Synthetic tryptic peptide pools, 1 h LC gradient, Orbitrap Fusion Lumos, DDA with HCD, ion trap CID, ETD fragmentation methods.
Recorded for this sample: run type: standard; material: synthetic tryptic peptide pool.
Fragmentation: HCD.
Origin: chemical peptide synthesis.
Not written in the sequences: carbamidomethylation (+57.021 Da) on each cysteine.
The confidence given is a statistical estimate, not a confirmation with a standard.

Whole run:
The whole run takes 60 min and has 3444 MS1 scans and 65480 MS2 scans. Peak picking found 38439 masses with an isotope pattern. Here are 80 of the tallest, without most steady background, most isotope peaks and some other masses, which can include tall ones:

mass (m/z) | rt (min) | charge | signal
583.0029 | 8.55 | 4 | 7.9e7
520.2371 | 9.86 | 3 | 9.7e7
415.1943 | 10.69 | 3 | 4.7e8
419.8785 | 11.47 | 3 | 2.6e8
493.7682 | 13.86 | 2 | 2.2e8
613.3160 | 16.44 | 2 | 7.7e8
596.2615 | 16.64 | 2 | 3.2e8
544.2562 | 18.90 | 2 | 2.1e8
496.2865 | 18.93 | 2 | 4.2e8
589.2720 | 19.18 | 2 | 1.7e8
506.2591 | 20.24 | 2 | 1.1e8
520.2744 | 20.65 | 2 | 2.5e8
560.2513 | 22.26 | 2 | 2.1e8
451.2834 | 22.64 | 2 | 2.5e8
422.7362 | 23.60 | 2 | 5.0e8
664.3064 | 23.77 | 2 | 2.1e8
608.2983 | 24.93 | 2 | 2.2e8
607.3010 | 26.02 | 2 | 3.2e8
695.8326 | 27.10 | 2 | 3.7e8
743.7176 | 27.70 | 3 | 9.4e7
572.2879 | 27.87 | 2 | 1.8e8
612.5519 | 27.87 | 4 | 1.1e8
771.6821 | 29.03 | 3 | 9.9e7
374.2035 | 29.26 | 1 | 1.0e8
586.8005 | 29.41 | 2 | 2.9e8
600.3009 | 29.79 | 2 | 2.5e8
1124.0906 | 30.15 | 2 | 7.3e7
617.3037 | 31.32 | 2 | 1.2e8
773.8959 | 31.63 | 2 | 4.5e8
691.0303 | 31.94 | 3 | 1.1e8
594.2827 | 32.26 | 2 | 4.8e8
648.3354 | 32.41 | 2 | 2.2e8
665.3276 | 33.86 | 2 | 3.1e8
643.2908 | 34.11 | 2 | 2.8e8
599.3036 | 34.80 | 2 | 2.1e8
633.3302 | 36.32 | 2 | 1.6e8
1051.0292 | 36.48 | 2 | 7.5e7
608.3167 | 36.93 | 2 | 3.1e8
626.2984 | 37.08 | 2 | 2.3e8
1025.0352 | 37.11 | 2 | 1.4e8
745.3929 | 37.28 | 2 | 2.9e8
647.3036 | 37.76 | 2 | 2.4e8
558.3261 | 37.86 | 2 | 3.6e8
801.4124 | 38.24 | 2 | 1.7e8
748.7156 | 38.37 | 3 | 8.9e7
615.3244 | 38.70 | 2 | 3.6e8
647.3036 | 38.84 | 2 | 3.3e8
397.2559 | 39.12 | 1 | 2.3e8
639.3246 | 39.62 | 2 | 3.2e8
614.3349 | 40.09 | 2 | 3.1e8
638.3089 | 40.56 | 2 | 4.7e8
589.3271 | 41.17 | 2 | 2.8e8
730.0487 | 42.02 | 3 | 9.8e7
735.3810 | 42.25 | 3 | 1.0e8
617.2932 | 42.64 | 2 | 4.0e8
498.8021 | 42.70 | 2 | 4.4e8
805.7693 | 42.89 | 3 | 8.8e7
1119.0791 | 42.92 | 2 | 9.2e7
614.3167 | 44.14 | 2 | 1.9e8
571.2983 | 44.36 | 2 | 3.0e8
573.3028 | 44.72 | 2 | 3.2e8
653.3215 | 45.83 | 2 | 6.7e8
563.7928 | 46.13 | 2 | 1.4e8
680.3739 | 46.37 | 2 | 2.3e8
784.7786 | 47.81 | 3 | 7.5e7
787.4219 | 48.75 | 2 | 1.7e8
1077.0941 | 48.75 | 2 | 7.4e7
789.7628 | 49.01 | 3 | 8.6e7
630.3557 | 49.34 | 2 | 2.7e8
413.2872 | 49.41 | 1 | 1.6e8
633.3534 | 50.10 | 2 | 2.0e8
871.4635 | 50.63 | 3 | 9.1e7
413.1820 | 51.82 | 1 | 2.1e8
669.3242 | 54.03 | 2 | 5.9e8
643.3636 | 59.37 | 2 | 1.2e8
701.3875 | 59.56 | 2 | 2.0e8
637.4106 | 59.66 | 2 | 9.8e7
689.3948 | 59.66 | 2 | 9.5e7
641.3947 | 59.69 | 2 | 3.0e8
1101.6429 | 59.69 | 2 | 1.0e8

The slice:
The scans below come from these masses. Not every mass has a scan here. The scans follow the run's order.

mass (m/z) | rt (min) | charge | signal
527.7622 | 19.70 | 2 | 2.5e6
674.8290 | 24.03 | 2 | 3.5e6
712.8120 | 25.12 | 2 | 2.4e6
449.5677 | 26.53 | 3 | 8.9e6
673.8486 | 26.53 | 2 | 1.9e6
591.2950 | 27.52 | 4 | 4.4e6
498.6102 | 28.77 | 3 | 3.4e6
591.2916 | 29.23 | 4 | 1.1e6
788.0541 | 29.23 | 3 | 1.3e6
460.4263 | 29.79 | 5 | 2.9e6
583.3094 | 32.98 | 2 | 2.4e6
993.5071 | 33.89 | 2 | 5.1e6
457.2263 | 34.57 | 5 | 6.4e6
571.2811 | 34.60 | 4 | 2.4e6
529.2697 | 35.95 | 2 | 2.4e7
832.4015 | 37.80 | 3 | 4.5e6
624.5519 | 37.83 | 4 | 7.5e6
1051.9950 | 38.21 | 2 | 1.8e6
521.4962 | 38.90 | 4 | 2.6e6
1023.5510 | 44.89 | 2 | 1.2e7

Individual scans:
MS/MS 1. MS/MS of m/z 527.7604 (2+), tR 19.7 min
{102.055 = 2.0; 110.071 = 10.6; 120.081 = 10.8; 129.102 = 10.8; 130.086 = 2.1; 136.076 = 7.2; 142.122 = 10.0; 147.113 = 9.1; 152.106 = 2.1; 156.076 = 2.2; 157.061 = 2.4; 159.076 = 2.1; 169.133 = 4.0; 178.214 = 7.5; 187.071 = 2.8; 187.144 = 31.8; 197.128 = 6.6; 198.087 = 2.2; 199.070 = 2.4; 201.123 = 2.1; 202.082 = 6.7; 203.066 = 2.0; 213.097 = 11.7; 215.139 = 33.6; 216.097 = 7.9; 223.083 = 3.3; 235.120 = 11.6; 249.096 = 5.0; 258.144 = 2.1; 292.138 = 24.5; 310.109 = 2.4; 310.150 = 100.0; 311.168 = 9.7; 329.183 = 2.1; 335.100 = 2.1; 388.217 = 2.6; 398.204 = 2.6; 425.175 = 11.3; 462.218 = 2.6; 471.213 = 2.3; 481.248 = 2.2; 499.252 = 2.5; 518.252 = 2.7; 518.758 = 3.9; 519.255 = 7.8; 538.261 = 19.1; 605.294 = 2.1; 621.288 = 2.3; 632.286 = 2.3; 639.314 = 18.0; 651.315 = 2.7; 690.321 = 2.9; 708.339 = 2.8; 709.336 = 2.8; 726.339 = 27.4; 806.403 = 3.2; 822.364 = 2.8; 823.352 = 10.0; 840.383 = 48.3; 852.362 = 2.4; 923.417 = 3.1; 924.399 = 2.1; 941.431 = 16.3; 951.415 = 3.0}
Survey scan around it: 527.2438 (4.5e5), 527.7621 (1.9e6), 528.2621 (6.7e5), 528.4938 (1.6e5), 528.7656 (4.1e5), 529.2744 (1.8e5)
Assignment: LTNSTLDPHG - 99%
Ion assignments: imm. H 110.071; a2 187.144; b2-18 197.128; TN-18 internal 198.087; NS internal 202.082; y2 213.097; b2 215.139; TN internal 216.097; PH internal 235.120; y3-18 292.138; y3 310.150; b3-18 311.168; b3 329.183; b4-18 398.204; y4 425.175; y9-18^2 462.218; y9^2 471.213; b5-18 499.252; p-18^2 518.758; y5 538.261; y6 639.314; y7 726.339; y8-18 822.364; y8-17 823.352; y8 840.383; y9-18 923.417; y9-17 924.399; y9 941.431

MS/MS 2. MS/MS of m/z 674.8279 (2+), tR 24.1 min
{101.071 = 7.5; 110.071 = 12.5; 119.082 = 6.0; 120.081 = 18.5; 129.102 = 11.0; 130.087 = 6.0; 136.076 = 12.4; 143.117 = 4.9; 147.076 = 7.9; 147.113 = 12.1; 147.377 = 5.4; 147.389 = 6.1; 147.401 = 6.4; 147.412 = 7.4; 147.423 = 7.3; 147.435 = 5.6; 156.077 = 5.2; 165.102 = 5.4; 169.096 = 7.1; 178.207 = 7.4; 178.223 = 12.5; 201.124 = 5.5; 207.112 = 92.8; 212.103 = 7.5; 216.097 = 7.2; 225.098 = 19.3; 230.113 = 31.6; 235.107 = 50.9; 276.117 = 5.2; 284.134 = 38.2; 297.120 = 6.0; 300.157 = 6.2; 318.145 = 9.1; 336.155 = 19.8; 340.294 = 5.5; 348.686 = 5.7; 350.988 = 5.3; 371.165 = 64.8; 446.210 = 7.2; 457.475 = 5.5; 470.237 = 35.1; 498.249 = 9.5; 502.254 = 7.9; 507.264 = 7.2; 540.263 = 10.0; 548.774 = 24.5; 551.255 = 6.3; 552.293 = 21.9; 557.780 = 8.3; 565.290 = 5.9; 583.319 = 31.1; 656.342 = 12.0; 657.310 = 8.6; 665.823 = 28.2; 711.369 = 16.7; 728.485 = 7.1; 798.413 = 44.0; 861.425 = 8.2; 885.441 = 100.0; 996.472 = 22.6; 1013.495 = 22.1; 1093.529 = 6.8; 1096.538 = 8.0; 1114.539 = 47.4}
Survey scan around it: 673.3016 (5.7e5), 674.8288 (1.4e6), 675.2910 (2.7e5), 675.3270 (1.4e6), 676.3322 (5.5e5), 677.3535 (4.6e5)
Assignment: SFTQSSQLVSHQ - 99%
Ion assignments: imm. Q 101.071; imm. H 110.071; imm. F 120.081; y1 147.076; a2 207.112; TQ-18 internal 212.103; QS internal 216.097; SH internal 225.098; TQ internal 230.113; b2 235.107; y2 284.134; b3-18 318.145; b3 336.155; y3 371.165; b4-18 446.210; y4 470.237; y9-18^2 498.249; y9^2 507.264; y10-18^2 548.774; b5 551.255; y10^2 557.780; y5 583.319; p-18^2 665.823; y6 711.369; y7 798.413; b8-18 861.425; y8 885.441; y9-17 996.472; y9 1013.495; y10-18 1096.538; y10 1114.539

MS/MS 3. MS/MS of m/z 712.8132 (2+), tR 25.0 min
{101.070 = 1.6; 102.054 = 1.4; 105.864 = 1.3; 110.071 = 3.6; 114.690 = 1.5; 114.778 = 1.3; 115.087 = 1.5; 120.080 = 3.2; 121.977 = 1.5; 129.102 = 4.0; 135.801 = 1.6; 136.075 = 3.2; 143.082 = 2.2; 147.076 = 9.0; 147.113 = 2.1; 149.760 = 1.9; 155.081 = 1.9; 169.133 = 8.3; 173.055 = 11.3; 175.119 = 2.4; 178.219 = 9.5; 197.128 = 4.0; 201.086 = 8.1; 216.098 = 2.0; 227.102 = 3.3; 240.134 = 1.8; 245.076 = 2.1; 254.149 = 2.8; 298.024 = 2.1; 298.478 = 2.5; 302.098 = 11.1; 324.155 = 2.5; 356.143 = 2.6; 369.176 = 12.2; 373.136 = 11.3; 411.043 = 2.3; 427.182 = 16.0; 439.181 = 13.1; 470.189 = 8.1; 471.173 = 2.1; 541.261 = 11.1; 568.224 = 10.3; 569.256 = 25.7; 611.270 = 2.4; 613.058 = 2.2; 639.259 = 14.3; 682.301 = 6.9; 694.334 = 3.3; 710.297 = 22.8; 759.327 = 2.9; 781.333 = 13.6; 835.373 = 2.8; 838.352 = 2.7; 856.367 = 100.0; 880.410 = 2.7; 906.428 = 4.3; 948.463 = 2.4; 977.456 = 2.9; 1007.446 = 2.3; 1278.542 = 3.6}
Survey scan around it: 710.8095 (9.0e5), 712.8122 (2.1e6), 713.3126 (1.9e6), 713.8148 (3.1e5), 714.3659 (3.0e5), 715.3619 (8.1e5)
Assignment: GDEAPVPPEDEAAAG - 99%
Ion assignments: imm. E 102.054; AA-28 internal 115.087; AA internal 143.082; y2 147.076; PV-28 internal 169.133; b2 173.055; PV internal 197.128; EA internal 201.086; PE internal 227.102; DE internal 245.076; b3 302.098; PPE internal 324.155; b4 373.136; PPED internal 439.181; b5 470.189; PEDE internal 471.173; a6 541.261; PPEDE internal 568.224; b6 569.256; PPEDEA internal 639.259; y9-18 838.352; y9 856.367; b13 1278.542

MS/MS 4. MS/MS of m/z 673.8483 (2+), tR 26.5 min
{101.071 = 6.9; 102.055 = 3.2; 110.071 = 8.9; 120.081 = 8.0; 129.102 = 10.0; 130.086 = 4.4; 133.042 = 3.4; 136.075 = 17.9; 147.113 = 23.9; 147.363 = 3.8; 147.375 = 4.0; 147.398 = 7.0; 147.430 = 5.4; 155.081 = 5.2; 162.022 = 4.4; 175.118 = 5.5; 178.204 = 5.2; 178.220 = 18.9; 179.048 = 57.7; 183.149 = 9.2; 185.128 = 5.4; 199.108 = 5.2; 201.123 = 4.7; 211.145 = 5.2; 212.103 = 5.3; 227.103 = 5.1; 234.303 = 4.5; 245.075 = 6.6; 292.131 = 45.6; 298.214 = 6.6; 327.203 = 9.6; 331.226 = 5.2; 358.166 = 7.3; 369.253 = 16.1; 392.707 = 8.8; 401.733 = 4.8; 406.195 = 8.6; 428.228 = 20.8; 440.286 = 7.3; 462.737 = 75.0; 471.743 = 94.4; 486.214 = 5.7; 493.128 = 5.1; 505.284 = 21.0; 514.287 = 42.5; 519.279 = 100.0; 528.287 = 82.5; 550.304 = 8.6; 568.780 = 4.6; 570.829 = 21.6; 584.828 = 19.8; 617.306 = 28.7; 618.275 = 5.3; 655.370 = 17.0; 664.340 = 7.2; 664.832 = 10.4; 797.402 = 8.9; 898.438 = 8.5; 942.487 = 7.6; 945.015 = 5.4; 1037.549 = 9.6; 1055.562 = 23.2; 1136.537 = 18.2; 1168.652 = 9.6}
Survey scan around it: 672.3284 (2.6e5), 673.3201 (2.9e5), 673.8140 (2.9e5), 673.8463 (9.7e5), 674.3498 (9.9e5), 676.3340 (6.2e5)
Assignment: LPTHTPHASLIC - 99%
Ion assignments: imm. H 110.071; imm. C(cam) 133.042; y1 179.048; a2 183.149; PT internal 199.108; SL internal 201.123; b2 211.145; y2 292.131; b7^2 392.707; b8^2 428.228; b9-18^2 462.737; b9^2 471.743; b10-18^2 519.279; b10^2 528.287; b5 550.304; y10^2 568.780; b11^2 584.828; y11^2 617.306; p-18^2 664.832; y7 797.402; y8 898.438; b9 942.487; b10-18 1037.549; b10 1055.562; y10 1136.537; b11 1168.652

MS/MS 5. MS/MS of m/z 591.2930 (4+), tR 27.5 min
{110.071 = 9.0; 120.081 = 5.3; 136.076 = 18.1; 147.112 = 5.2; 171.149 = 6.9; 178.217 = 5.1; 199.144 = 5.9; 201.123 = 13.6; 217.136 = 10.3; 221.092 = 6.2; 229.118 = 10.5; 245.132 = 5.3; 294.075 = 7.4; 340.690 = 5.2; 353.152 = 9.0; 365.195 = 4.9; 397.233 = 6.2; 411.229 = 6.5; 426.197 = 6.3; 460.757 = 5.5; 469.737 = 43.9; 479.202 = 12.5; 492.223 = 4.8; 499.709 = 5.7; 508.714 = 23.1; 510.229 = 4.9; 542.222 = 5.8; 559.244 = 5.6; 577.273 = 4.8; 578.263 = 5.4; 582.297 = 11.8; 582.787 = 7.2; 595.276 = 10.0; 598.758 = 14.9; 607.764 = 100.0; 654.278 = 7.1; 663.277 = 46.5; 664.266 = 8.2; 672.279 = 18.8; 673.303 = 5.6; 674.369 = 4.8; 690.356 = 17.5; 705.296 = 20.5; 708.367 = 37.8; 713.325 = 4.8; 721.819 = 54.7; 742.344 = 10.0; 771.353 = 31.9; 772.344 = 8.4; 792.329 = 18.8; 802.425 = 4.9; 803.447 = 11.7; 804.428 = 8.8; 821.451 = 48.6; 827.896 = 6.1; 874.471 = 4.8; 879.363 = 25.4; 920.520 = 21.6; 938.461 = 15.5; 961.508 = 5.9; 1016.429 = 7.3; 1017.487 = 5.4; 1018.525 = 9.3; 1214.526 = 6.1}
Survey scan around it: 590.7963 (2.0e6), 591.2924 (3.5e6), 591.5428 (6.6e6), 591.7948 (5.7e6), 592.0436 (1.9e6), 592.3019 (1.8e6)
Assignment: QVHETLLVVEPTHSSPEGSCR - 99%
Ion assignments: imm. H 110.071; VV-28 internal 171.149; VV internal 199.144; VE-28 internal 201.123; VE internal 229.118; y6^2 353.152; b3 365.195; b7^2 411.229; y4 479.202; y9-18^2 499.709; y9^2 508.714; PTHSS internal 510.229; y10^2 559.244; b5-18 577.273; b5-17 578.263; b5 595.276; y11-18^2 598.758; y11^2 607.764; y12-18^2 663.277; y12^2 672.279; b6-18 690.356; y6 705.296; b6 708.367; y13^2 721.819; y14^2 771.353; y7 792.329; b7-18 803.447; b7-17 804.428; b7 821.451; y15^2 827.896; y8 879.363; b8 920.520; y9 1016.429; y11 1214.526

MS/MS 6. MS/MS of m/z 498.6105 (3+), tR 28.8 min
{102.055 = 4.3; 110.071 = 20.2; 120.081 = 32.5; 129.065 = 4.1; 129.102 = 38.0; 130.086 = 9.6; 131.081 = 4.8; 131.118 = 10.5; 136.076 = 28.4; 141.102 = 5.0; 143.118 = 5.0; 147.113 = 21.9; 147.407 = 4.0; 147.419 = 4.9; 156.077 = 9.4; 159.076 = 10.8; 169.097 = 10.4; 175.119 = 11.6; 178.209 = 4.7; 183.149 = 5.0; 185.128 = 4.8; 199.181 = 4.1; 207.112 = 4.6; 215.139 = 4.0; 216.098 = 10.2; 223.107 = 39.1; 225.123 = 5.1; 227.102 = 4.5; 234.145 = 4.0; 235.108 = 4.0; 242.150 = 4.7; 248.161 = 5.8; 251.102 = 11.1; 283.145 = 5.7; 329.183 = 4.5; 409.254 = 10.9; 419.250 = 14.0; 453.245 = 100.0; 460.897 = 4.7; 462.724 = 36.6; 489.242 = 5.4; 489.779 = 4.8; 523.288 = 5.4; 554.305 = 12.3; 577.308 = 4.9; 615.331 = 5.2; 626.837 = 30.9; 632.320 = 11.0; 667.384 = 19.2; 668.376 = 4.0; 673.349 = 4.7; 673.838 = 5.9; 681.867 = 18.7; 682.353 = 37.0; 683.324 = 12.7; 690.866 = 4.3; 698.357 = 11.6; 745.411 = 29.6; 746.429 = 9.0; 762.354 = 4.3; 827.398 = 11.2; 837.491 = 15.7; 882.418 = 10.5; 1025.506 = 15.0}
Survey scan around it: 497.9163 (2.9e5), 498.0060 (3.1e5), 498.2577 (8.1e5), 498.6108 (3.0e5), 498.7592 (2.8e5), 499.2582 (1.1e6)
Assignment: LQVKTLQCFQTK - 99%
Ion assignments: imm. F 120.081; y1-18 129.102; y1-17 130.086; y1 147.113; b2-17 225.123; b2 242.150; y2 248.161; y7^2 462.724; y4 523.288; y9^2 577.308; b10-17^2 615.331; y10^2 626.837; y11-18^2 681.867; y11-17^2 682.353; y5 683.324; y11^2 690.866; y8 1025.506

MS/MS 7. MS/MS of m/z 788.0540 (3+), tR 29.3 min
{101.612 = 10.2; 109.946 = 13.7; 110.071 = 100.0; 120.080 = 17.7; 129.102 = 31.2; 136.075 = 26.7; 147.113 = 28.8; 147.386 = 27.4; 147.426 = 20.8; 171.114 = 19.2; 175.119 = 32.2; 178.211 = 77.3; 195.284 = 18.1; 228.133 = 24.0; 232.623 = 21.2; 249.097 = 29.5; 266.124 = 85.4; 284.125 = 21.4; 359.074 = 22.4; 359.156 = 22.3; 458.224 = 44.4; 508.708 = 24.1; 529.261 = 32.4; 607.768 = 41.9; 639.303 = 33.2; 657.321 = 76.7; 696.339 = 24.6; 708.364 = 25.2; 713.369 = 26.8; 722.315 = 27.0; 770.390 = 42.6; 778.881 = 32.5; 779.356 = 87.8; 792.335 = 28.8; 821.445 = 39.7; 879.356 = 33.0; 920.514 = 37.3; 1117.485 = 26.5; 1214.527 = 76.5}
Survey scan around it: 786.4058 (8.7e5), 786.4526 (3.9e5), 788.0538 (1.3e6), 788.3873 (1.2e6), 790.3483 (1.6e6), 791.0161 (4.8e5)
The same neutral mass as scan 5, at another charge, but 2 min later. The peaks in common include that scan's b6, b7, b8, y7, y8, y9^2, y11 and y11^2.
Assignment: QVHETLLVVEPTHSSPEGSCR - 99%
Ion assignments: imm. H 110.071; y1 175.119; b2 228.133; PEG internal 284.125; y9^2 508.708; y11^2 607.768; b6 708.364; y7 792.335; b7 821.445; y8 879.356; b8 920.514; y10 1117.485; y11 1214.527

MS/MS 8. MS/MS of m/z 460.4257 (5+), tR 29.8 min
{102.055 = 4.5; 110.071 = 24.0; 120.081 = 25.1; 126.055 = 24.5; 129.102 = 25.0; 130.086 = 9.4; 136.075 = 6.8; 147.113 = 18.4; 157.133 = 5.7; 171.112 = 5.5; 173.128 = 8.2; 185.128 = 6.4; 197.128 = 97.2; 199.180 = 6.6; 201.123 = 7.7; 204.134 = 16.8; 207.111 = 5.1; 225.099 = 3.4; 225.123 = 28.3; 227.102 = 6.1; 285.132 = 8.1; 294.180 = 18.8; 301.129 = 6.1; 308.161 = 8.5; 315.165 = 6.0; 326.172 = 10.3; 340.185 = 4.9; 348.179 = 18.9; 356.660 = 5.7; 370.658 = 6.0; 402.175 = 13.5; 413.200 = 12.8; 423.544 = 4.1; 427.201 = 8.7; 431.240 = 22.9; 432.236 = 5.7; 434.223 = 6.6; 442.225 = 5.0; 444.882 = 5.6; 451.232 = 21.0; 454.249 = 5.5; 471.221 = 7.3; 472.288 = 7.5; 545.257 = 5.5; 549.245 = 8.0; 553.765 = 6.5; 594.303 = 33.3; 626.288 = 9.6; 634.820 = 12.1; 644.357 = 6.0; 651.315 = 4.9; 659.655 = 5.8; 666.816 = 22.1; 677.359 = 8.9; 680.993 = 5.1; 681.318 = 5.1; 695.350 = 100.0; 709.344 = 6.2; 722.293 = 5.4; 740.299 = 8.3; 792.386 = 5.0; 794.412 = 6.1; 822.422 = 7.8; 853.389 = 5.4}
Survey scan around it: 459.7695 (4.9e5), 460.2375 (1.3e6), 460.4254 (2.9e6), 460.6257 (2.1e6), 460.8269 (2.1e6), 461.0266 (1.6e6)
Assignment: LGSSFHSHLPELHM(+15.99)FQTEGK - 99%
Ion assignments: imm. E 102.055; imm. H 110.071; imm. F 120.081; y1-18 129.102; y1-17 130.086; y1 147.113; b2 171.112; y2 204.134; b8^3 285.132; y3-18 315.165; LPE internal 340.185; b8^2 427.201; y4 434.223; y11^3 444.882; y5-17 545.257; y9^2 553.765; y11-64^2 634.820; y11^2 666.816; y17^3 680.993; y17^3+i 681.318; y6 709.344; y7-64 792.386; b8 853.389

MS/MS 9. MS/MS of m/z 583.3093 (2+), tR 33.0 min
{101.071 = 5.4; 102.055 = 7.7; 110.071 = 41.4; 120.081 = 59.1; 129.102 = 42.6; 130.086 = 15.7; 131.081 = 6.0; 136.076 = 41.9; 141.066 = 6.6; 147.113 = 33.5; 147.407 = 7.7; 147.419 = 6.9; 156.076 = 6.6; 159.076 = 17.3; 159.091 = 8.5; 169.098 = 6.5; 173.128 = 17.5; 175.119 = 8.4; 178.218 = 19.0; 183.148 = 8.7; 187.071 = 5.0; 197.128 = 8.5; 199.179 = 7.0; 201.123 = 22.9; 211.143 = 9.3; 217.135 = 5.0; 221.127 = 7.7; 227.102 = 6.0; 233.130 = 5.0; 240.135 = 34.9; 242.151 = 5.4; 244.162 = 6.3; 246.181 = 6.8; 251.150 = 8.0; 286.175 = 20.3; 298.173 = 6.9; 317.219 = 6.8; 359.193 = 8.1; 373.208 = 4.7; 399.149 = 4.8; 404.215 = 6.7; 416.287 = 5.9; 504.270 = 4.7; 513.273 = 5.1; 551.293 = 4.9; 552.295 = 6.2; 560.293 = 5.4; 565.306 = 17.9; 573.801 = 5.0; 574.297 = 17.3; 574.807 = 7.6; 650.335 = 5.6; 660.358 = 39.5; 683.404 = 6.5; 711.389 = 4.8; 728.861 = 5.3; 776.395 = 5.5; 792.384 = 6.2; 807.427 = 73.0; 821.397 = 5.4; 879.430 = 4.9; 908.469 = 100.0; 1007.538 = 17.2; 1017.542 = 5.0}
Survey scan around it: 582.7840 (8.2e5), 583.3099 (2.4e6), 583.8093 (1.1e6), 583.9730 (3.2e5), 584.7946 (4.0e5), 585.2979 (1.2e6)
Assignment: GTVTFEDVAVK - 99%
Ion assignments: imm. E 102.055; imm. F 120.081; y1-18 129.102; y1-17 130.086; a2 131.081; b2-18 141.066; y1 147.113; b2 159.076; TV-28 internal 173.128; TV internal 201.123; b3-18 240.135; y2 246.181; y3 317.219; b4 359.193; y7^2 404.215; y4 416.287; y9^2 504.270; p-18^2 574.297; p-18^2+i 574.807; y6 660.358; y7 807.427; y8 908.469; y9 1007.538

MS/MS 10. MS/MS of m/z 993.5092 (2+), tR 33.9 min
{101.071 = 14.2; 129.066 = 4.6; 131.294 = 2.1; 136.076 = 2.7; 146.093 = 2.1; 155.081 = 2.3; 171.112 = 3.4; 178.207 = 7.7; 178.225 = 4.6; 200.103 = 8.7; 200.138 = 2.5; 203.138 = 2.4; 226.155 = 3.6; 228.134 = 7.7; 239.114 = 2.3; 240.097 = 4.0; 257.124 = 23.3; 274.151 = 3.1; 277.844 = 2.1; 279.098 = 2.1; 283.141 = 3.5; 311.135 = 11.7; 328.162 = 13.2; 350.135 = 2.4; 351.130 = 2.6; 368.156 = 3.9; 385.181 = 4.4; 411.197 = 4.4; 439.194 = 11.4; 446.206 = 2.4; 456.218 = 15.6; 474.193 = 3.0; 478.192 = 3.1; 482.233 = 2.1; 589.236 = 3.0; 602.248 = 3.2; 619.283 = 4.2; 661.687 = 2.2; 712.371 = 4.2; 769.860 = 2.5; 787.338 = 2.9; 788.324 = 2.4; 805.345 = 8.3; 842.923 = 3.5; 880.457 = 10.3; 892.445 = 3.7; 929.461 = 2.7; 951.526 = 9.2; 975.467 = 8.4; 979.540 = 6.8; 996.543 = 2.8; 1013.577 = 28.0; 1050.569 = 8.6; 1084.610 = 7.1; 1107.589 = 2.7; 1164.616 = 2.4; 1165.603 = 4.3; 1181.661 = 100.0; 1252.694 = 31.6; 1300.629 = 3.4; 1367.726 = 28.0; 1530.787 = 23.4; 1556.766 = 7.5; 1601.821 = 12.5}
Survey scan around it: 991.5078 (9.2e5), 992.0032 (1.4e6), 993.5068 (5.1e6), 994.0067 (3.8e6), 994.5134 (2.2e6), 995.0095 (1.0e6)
Assignment: GAQQAYDAPAPSRGSVQVAL - 99%
Ion assignments: a2 101.071; b2 129.066; imm. Y 136.076; VA internal 171.112; AQ internal 200.103; VQ-28 internal 200.138; y2 203.138; VQ internal 228.134; b3-18 239.114; b3-17 240.097; b3 257.124; YD internal 279.098; AQQ internal 328.162; AYD internal 350.135; b4-17 368.156; b4 385.181; b5-17 439.194; b5 456.218; QAYD internal 478.192; b6-17 602.248; b6 619.283; b16-18^2 769.860; b8-18 787.338; b8-17 788.324; b8 805.345; b18^2 892.445; y18^2 929.461; y10-17 996.543; y10 1013.577; y11 1084.610; y12 1181.661; y13 1252.694; y14 1367.726; y15 1530.787; y16 1601.821

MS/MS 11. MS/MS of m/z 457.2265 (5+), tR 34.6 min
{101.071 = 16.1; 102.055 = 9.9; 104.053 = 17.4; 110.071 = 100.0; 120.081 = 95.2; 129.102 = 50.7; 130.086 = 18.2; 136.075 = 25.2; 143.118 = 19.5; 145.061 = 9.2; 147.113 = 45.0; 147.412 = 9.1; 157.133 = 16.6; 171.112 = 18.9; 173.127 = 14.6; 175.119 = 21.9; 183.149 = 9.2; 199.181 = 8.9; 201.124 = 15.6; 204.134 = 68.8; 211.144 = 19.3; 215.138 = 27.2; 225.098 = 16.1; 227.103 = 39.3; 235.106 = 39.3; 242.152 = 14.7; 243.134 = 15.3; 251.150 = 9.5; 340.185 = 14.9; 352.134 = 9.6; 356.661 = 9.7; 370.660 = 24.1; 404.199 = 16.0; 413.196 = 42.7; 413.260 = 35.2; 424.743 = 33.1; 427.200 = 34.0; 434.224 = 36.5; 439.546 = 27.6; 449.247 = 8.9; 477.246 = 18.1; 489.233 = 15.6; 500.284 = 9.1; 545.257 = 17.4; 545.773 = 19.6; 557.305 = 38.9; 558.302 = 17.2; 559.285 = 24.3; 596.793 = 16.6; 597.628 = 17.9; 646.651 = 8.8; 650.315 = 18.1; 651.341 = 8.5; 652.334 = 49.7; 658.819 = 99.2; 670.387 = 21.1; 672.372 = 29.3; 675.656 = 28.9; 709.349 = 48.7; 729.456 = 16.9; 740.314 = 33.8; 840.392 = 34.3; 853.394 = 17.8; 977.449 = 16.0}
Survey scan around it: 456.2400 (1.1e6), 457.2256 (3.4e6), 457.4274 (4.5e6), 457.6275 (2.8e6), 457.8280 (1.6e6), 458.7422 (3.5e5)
Relative to scan 8, the neutral mass is about 16.00 Da lighter. Recurring here: that scan's b2, b8, b8^2, y1, y2, y4 and y6. Moved by the same mass, divided by the ion's charge: scan 8's y9^2 to 545.773, y11^2 to 658.819, y11^3 to 439.546, y17^3 to 675.656.
Assignment: LGSSFHSHLPELHMFQTEGK - 99%
Ion assignments: imm. Q 101.071; imm. E 102.055; imm. M 104.053; imm. H 110.071; imm. F 120.081; y1-18 129.102; y1-17 130.086; a2 143.118; GS internal 145.061; y1 147.113; b2 171.112; LP-28 internal 183.149; y2 204.134; LP internal 211.144; EL-28 internal 215.138; HS internal 225.098; PE internal 227.103; SF internal 235.106; EL internal 243.134; HL internal 251.150; LPE internal 340.185; b8^2 427.200; y4 434.224; y11^3 439.546; y12^3 477.246; y8^2 489.233; y5-17 545.257; y9^2 545.773; b11^2 596.793; y15^3 597.628; y16^3 646.651; y11-17^2 650.315; y11^2 658.819; y17^3 675.656; y6 709.349; y7 840.392; b8 853.394; y8 977.449

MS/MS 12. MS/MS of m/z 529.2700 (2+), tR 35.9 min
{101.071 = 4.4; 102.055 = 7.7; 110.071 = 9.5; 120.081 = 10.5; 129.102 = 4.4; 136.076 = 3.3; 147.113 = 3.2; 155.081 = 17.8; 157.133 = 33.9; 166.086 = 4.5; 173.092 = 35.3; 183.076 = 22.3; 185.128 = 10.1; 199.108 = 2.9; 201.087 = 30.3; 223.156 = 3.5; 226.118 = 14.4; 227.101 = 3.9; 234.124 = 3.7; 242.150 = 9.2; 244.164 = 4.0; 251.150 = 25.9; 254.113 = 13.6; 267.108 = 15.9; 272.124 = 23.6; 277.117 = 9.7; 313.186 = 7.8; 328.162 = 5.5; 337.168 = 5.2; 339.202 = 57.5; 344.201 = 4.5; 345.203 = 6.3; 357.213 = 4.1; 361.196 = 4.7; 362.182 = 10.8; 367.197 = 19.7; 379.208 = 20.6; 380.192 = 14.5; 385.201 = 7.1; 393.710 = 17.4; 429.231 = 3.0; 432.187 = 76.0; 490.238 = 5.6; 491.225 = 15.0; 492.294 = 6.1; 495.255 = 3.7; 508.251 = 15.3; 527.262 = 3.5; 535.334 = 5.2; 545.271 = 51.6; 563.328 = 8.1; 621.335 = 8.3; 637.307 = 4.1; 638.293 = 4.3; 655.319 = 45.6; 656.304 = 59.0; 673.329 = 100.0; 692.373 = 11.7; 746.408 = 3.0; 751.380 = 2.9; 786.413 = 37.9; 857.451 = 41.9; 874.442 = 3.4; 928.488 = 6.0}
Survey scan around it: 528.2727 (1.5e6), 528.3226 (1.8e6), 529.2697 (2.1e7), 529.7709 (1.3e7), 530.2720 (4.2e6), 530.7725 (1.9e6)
Assignment: EAAIQLHEF - 99%
Ion assignments: imm. Q 101.071; a1 102.055; imm. H 110.071; imm. F 120.081; AI-28 internal 157.133; y1 166.086; a2 173.092; b2-18 183.076; AI internal 185.128; b2 201.087; LH-28 internal 223.156; IQ internal 242.150; LH internal 251.150; b3-18 254.113; HE internal 267.108; b3 272.124; y2-18 277.117; AIQ internal 313.186; y5-18^2 328.162; y5^2 337.168; LHE-18 internal 362.182; b4-18 367.197; QLH internal 379.208; LHE internal 380.192; y6^2 393.710; y7^2 429.231; y3 432.187; IQLH internal 492.294; b5-18 495.255; QLHE internal 508.251; y4-18 527.262; y4 545.271; y5-18 655.319; y5-17 656.304; y5 673.329; y6 786.413; y7 857.451; b8-18 874.442; y8 928.488

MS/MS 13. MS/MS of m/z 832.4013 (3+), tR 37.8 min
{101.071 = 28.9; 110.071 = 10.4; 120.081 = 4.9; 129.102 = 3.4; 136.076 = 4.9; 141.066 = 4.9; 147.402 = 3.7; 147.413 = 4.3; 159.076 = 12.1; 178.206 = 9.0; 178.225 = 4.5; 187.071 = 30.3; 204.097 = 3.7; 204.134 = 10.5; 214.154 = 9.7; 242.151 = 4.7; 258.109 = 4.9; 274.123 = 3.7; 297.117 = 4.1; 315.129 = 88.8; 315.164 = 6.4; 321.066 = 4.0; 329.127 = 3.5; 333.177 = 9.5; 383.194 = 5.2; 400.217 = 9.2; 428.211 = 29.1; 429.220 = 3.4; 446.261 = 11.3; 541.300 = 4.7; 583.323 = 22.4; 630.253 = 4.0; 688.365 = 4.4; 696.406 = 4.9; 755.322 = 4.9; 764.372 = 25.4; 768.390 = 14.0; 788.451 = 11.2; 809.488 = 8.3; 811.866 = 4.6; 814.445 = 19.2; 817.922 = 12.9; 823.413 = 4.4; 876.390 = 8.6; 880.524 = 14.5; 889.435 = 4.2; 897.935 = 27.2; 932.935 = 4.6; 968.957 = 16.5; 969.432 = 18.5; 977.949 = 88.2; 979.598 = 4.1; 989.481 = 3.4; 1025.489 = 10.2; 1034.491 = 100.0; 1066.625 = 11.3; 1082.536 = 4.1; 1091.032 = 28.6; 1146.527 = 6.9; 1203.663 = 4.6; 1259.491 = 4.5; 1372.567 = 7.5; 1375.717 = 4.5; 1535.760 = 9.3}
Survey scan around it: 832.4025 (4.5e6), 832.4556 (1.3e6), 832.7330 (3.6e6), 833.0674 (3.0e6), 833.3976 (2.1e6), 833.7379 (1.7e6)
Assignment: GEQIICCVCGDHSVALLHLEGK - 99%
Ion assignments: imm. Q 101.071; imm. H 110.071; y1-18 129.102; a2 159.076; b2 187.071; y2 204.134; QI-28 internal 214.154; QI internal 242.151; EQ internal 258.109; IC internal 274.123; b3-18 297.117; b3 315.129; y3-18 315.164; CC internal 321.066; y3 333.177; a4 400.217; b4 428.211; b4+i 429.220; y4 446.261; b5 541.300; y5 583.323; y13^2 688.365; y6 696.406; y14^2 768.390; y7 809.488; y15^2 817.922; y8 880.524; y16^2 897.935; y17-18^2 968.957; y17-17^2 969.432; y17^2 977.949; y9 979.598; y18^2 1034.491; y10 1066.625; y19-17^2 1082.536; y19^2 1091.032; b20^2 1146.527; y13 1375.717; y14 1535.760

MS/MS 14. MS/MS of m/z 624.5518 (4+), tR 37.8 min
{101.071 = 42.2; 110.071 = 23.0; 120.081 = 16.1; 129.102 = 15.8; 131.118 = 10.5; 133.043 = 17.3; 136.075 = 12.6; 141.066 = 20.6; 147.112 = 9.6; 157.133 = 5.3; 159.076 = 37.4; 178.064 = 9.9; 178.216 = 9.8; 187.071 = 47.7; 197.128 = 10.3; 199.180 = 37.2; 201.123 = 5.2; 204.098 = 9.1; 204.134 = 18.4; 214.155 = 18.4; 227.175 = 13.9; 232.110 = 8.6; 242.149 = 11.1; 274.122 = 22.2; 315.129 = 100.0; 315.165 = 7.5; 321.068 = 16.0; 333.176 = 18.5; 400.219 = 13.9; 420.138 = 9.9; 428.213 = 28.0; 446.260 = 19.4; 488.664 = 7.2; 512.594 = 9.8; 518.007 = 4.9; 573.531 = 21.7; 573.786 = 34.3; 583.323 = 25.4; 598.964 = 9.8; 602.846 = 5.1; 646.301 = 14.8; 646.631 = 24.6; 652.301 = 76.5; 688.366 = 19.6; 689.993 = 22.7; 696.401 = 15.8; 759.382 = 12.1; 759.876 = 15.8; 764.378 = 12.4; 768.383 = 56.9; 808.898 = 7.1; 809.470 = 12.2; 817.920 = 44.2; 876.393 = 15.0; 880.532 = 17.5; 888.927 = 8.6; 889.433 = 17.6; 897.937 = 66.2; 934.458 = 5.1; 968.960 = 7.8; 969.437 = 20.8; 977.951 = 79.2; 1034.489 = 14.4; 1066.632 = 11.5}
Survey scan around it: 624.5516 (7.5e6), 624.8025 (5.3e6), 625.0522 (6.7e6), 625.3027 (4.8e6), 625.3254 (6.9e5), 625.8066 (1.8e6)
The same neutral mass as scan 13, at another charge and at about the same time. Shared peaks include that scan's y8, y10, y13^2, y14^2, y15^2, y16^2, y17^2 and y18^2.
Assignment: GEQIICCVCGDHSVALLHLEGK - 99%
Ion assignments: imm. Q 101.071; imm. H 110.071; y1-18 129.102; imm. C(cam) 133.043; y1 147.112; a2 159.076; b2 187.071; II-28 internal 199.180; y2 204.134; QI-28 internal 214.155; II internal 227.175; QI internal 242.149; IC internal 274.122; b3 315.129; y3-18 315.165; CC internal 321.068; y3 333.176; a4 400.219; CCV internal 420.138; b4 428.213; y4 446.260; y14^3 512.594; y5 583.323; y16^3 598.964; y17^3 652.301; y13^2 688.366; y18^3 689.993; y6 696.401; y14-18^2 759.382; y14-17^2 759.876; y14^2 768.383; y15^2 817.920; y8 880.532; y16-18^2 888.927; y16-17^2 889.433; y16^2 897.937; y17-17^2 969.437; y17^2 977.951; y18^2 1034.489; y10 1066.632

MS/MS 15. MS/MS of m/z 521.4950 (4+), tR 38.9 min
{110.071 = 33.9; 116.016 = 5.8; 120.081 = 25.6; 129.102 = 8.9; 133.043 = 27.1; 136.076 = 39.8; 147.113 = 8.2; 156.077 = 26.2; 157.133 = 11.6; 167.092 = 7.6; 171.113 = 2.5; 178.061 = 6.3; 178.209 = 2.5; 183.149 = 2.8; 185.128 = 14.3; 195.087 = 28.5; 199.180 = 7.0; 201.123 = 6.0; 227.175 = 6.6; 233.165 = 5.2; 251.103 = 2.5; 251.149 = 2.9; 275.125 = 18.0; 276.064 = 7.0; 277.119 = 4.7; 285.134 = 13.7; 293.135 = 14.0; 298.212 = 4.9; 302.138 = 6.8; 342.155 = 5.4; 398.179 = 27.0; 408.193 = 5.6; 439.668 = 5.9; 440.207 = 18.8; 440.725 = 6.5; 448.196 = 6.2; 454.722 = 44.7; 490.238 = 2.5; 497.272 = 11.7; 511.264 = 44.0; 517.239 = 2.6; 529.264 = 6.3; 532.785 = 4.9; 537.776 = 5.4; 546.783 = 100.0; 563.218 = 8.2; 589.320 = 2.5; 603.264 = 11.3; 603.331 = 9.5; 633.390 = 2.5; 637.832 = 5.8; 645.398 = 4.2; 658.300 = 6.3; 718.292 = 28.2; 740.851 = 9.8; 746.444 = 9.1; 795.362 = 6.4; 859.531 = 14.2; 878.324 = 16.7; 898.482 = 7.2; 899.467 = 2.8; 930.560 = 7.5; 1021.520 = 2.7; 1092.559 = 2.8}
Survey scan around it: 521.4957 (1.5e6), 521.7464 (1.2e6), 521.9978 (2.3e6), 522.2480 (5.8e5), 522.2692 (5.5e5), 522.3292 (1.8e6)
Assignment: GHFNTTHLLALCDYFHH - 99%
Ion assignments: imm. H 110.071; imm. F 120.081; imm. C(cam) 133.043; imm. Y 136.076; y1 156.077; LA-28 internal 157.133; a2 167.092; LA internal 185.128; b2 195.087; LL-28 internal 199.180; LL internal 227.175; HL internal 251.149; y2-18 275.125; CD internal 276.064; HF internal 285.134; y2 293.135; LLA internal 298.212; y4^2 302.138; b3 342.155; b7^2 398.179; y6^2 439.668; y3 440.207; YFH internal 448.196; b8^2 454.722; b9^2 511.264; p-17^4 517.239; b10-18^2 537.776; b10^2 546.783; DYFH internal 563.218; y4 603.264; b11^2 603.331; b6 658.300; y5 718.292; b13^2 740.851; b7 795.362; y6 878.324; b9 1021.520; b10 1092.559

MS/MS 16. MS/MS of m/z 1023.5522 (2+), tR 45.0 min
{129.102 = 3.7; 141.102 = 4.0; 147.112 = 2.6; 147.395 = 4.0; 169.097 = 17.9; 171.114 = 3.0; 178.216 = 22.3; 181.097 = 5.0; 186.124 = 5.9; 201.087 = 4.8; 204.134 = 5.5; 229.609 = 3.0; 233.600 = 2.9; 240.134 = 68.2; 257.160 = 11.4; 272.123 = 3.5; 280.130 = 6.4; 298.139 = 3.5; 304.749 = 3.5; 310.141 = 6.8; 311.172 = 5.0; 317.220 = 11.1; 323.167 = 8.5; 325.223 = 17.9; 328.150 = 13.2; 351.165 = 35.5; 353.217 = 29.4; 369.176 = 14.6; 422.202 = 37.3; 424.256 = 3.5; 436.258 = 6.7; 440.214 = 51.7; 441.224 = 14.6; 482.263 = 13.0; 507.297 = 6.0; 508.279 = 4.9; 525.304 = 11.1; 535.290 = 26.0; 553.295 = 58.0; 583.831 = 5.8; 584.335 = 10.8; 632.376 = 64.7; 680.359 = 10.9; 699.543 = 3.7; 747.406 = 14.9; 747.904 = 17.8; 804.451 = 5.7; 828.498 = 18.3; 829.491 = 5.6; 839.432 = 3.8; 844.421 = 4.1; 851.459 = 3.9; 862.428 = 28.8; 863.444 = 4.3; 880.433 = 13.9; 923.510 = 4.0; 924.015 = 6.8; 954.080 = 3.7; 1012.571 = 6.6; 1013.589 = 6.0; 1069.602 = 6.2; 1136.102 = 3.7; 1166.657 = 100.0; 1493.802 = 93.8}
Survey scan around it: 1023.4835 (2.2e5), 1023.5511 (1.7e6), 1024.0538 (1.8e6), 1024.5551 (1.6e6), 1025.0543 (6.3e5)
Assignment: EAPAALPTEPGPSPVPAFLGK - 99%
Ion assignments: y1-18 129.102; AP-28 internal 141.102; y1 147.112; AP internal 169.097; LG internal 171.114; y2-18 186.124; b2 201.087; y2 204.134; APA internal 240.134; b3-18 280.130; b3 298.139; PTE-18 internal 310.141; APAA internal 311.172; y3 317.220; PTE internal 328.150; b4-18 351.165; PAAL internal 353.217; b4 369.176; b5-18 422.202; b5 440.214; b5+i 441.224; a6 525.304; PGPSPV internal 535.290; b6 553.295; y12^2 583.831; y6 632.376; y15^2 747.406; y15^2+i 747.904; y8 828.498; y8+i 829.491; b9-18 862.428; b9-18+i 863.444; b9 880.433; y19^2 923.510; y19^2+i 924.015; y10 1012.571; y10+i 1013.589; y11 1069.602; y12 1166.657; y15 1493.802

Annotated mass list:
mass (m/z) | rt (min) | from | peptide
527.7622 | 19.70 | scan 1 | LTNSTLDPHG
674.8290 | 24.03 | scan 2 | SFTQSSQLVSHQ
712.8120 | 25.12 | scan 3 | GDEAPVPPEDEAAAG
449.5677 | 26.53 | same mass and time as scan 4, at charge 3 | LPTHTPHASLIC
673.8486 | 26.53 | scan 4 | LPTHTPHASLIC
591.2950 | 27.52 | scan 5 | QVHETLLVVEPTHSSPEGSCR
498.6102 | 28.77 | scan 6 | LQVKTLQCFQTK
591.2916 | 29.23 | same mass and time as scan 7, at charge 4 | QVHETLLVVEPTHSSPEGSCR
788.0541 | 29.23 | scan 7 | QVHETLLVVEPTHSSPEGSCR
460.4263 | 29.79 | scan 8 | LGSSFHSHLPELHM(+15.99)FQTEGK
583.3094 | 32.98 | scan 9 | GTVTFEDVAVK
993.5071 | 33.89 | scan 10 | GAQQAYDAPAPSRGSVQVAL
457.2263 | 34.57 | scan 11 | LGSSFHSHLPELHMFQTEGK
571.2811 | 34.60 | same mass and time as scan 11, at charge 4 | LGSSFHSHLPELHMFQTEGK
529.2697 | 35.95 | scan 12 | EAAIQLHEF
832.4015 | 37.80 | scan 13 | GEQIICCVCGDHSVALLHLEGK
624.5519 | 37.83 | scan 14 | GEQIICCVCGDHSVALLHLEGK
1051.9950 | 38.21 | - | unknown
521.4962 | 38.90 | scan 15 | GHFNTTHLLALCDYFHH
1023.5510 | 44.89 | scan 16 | EAPAALPTEPGPSPVPAFLGK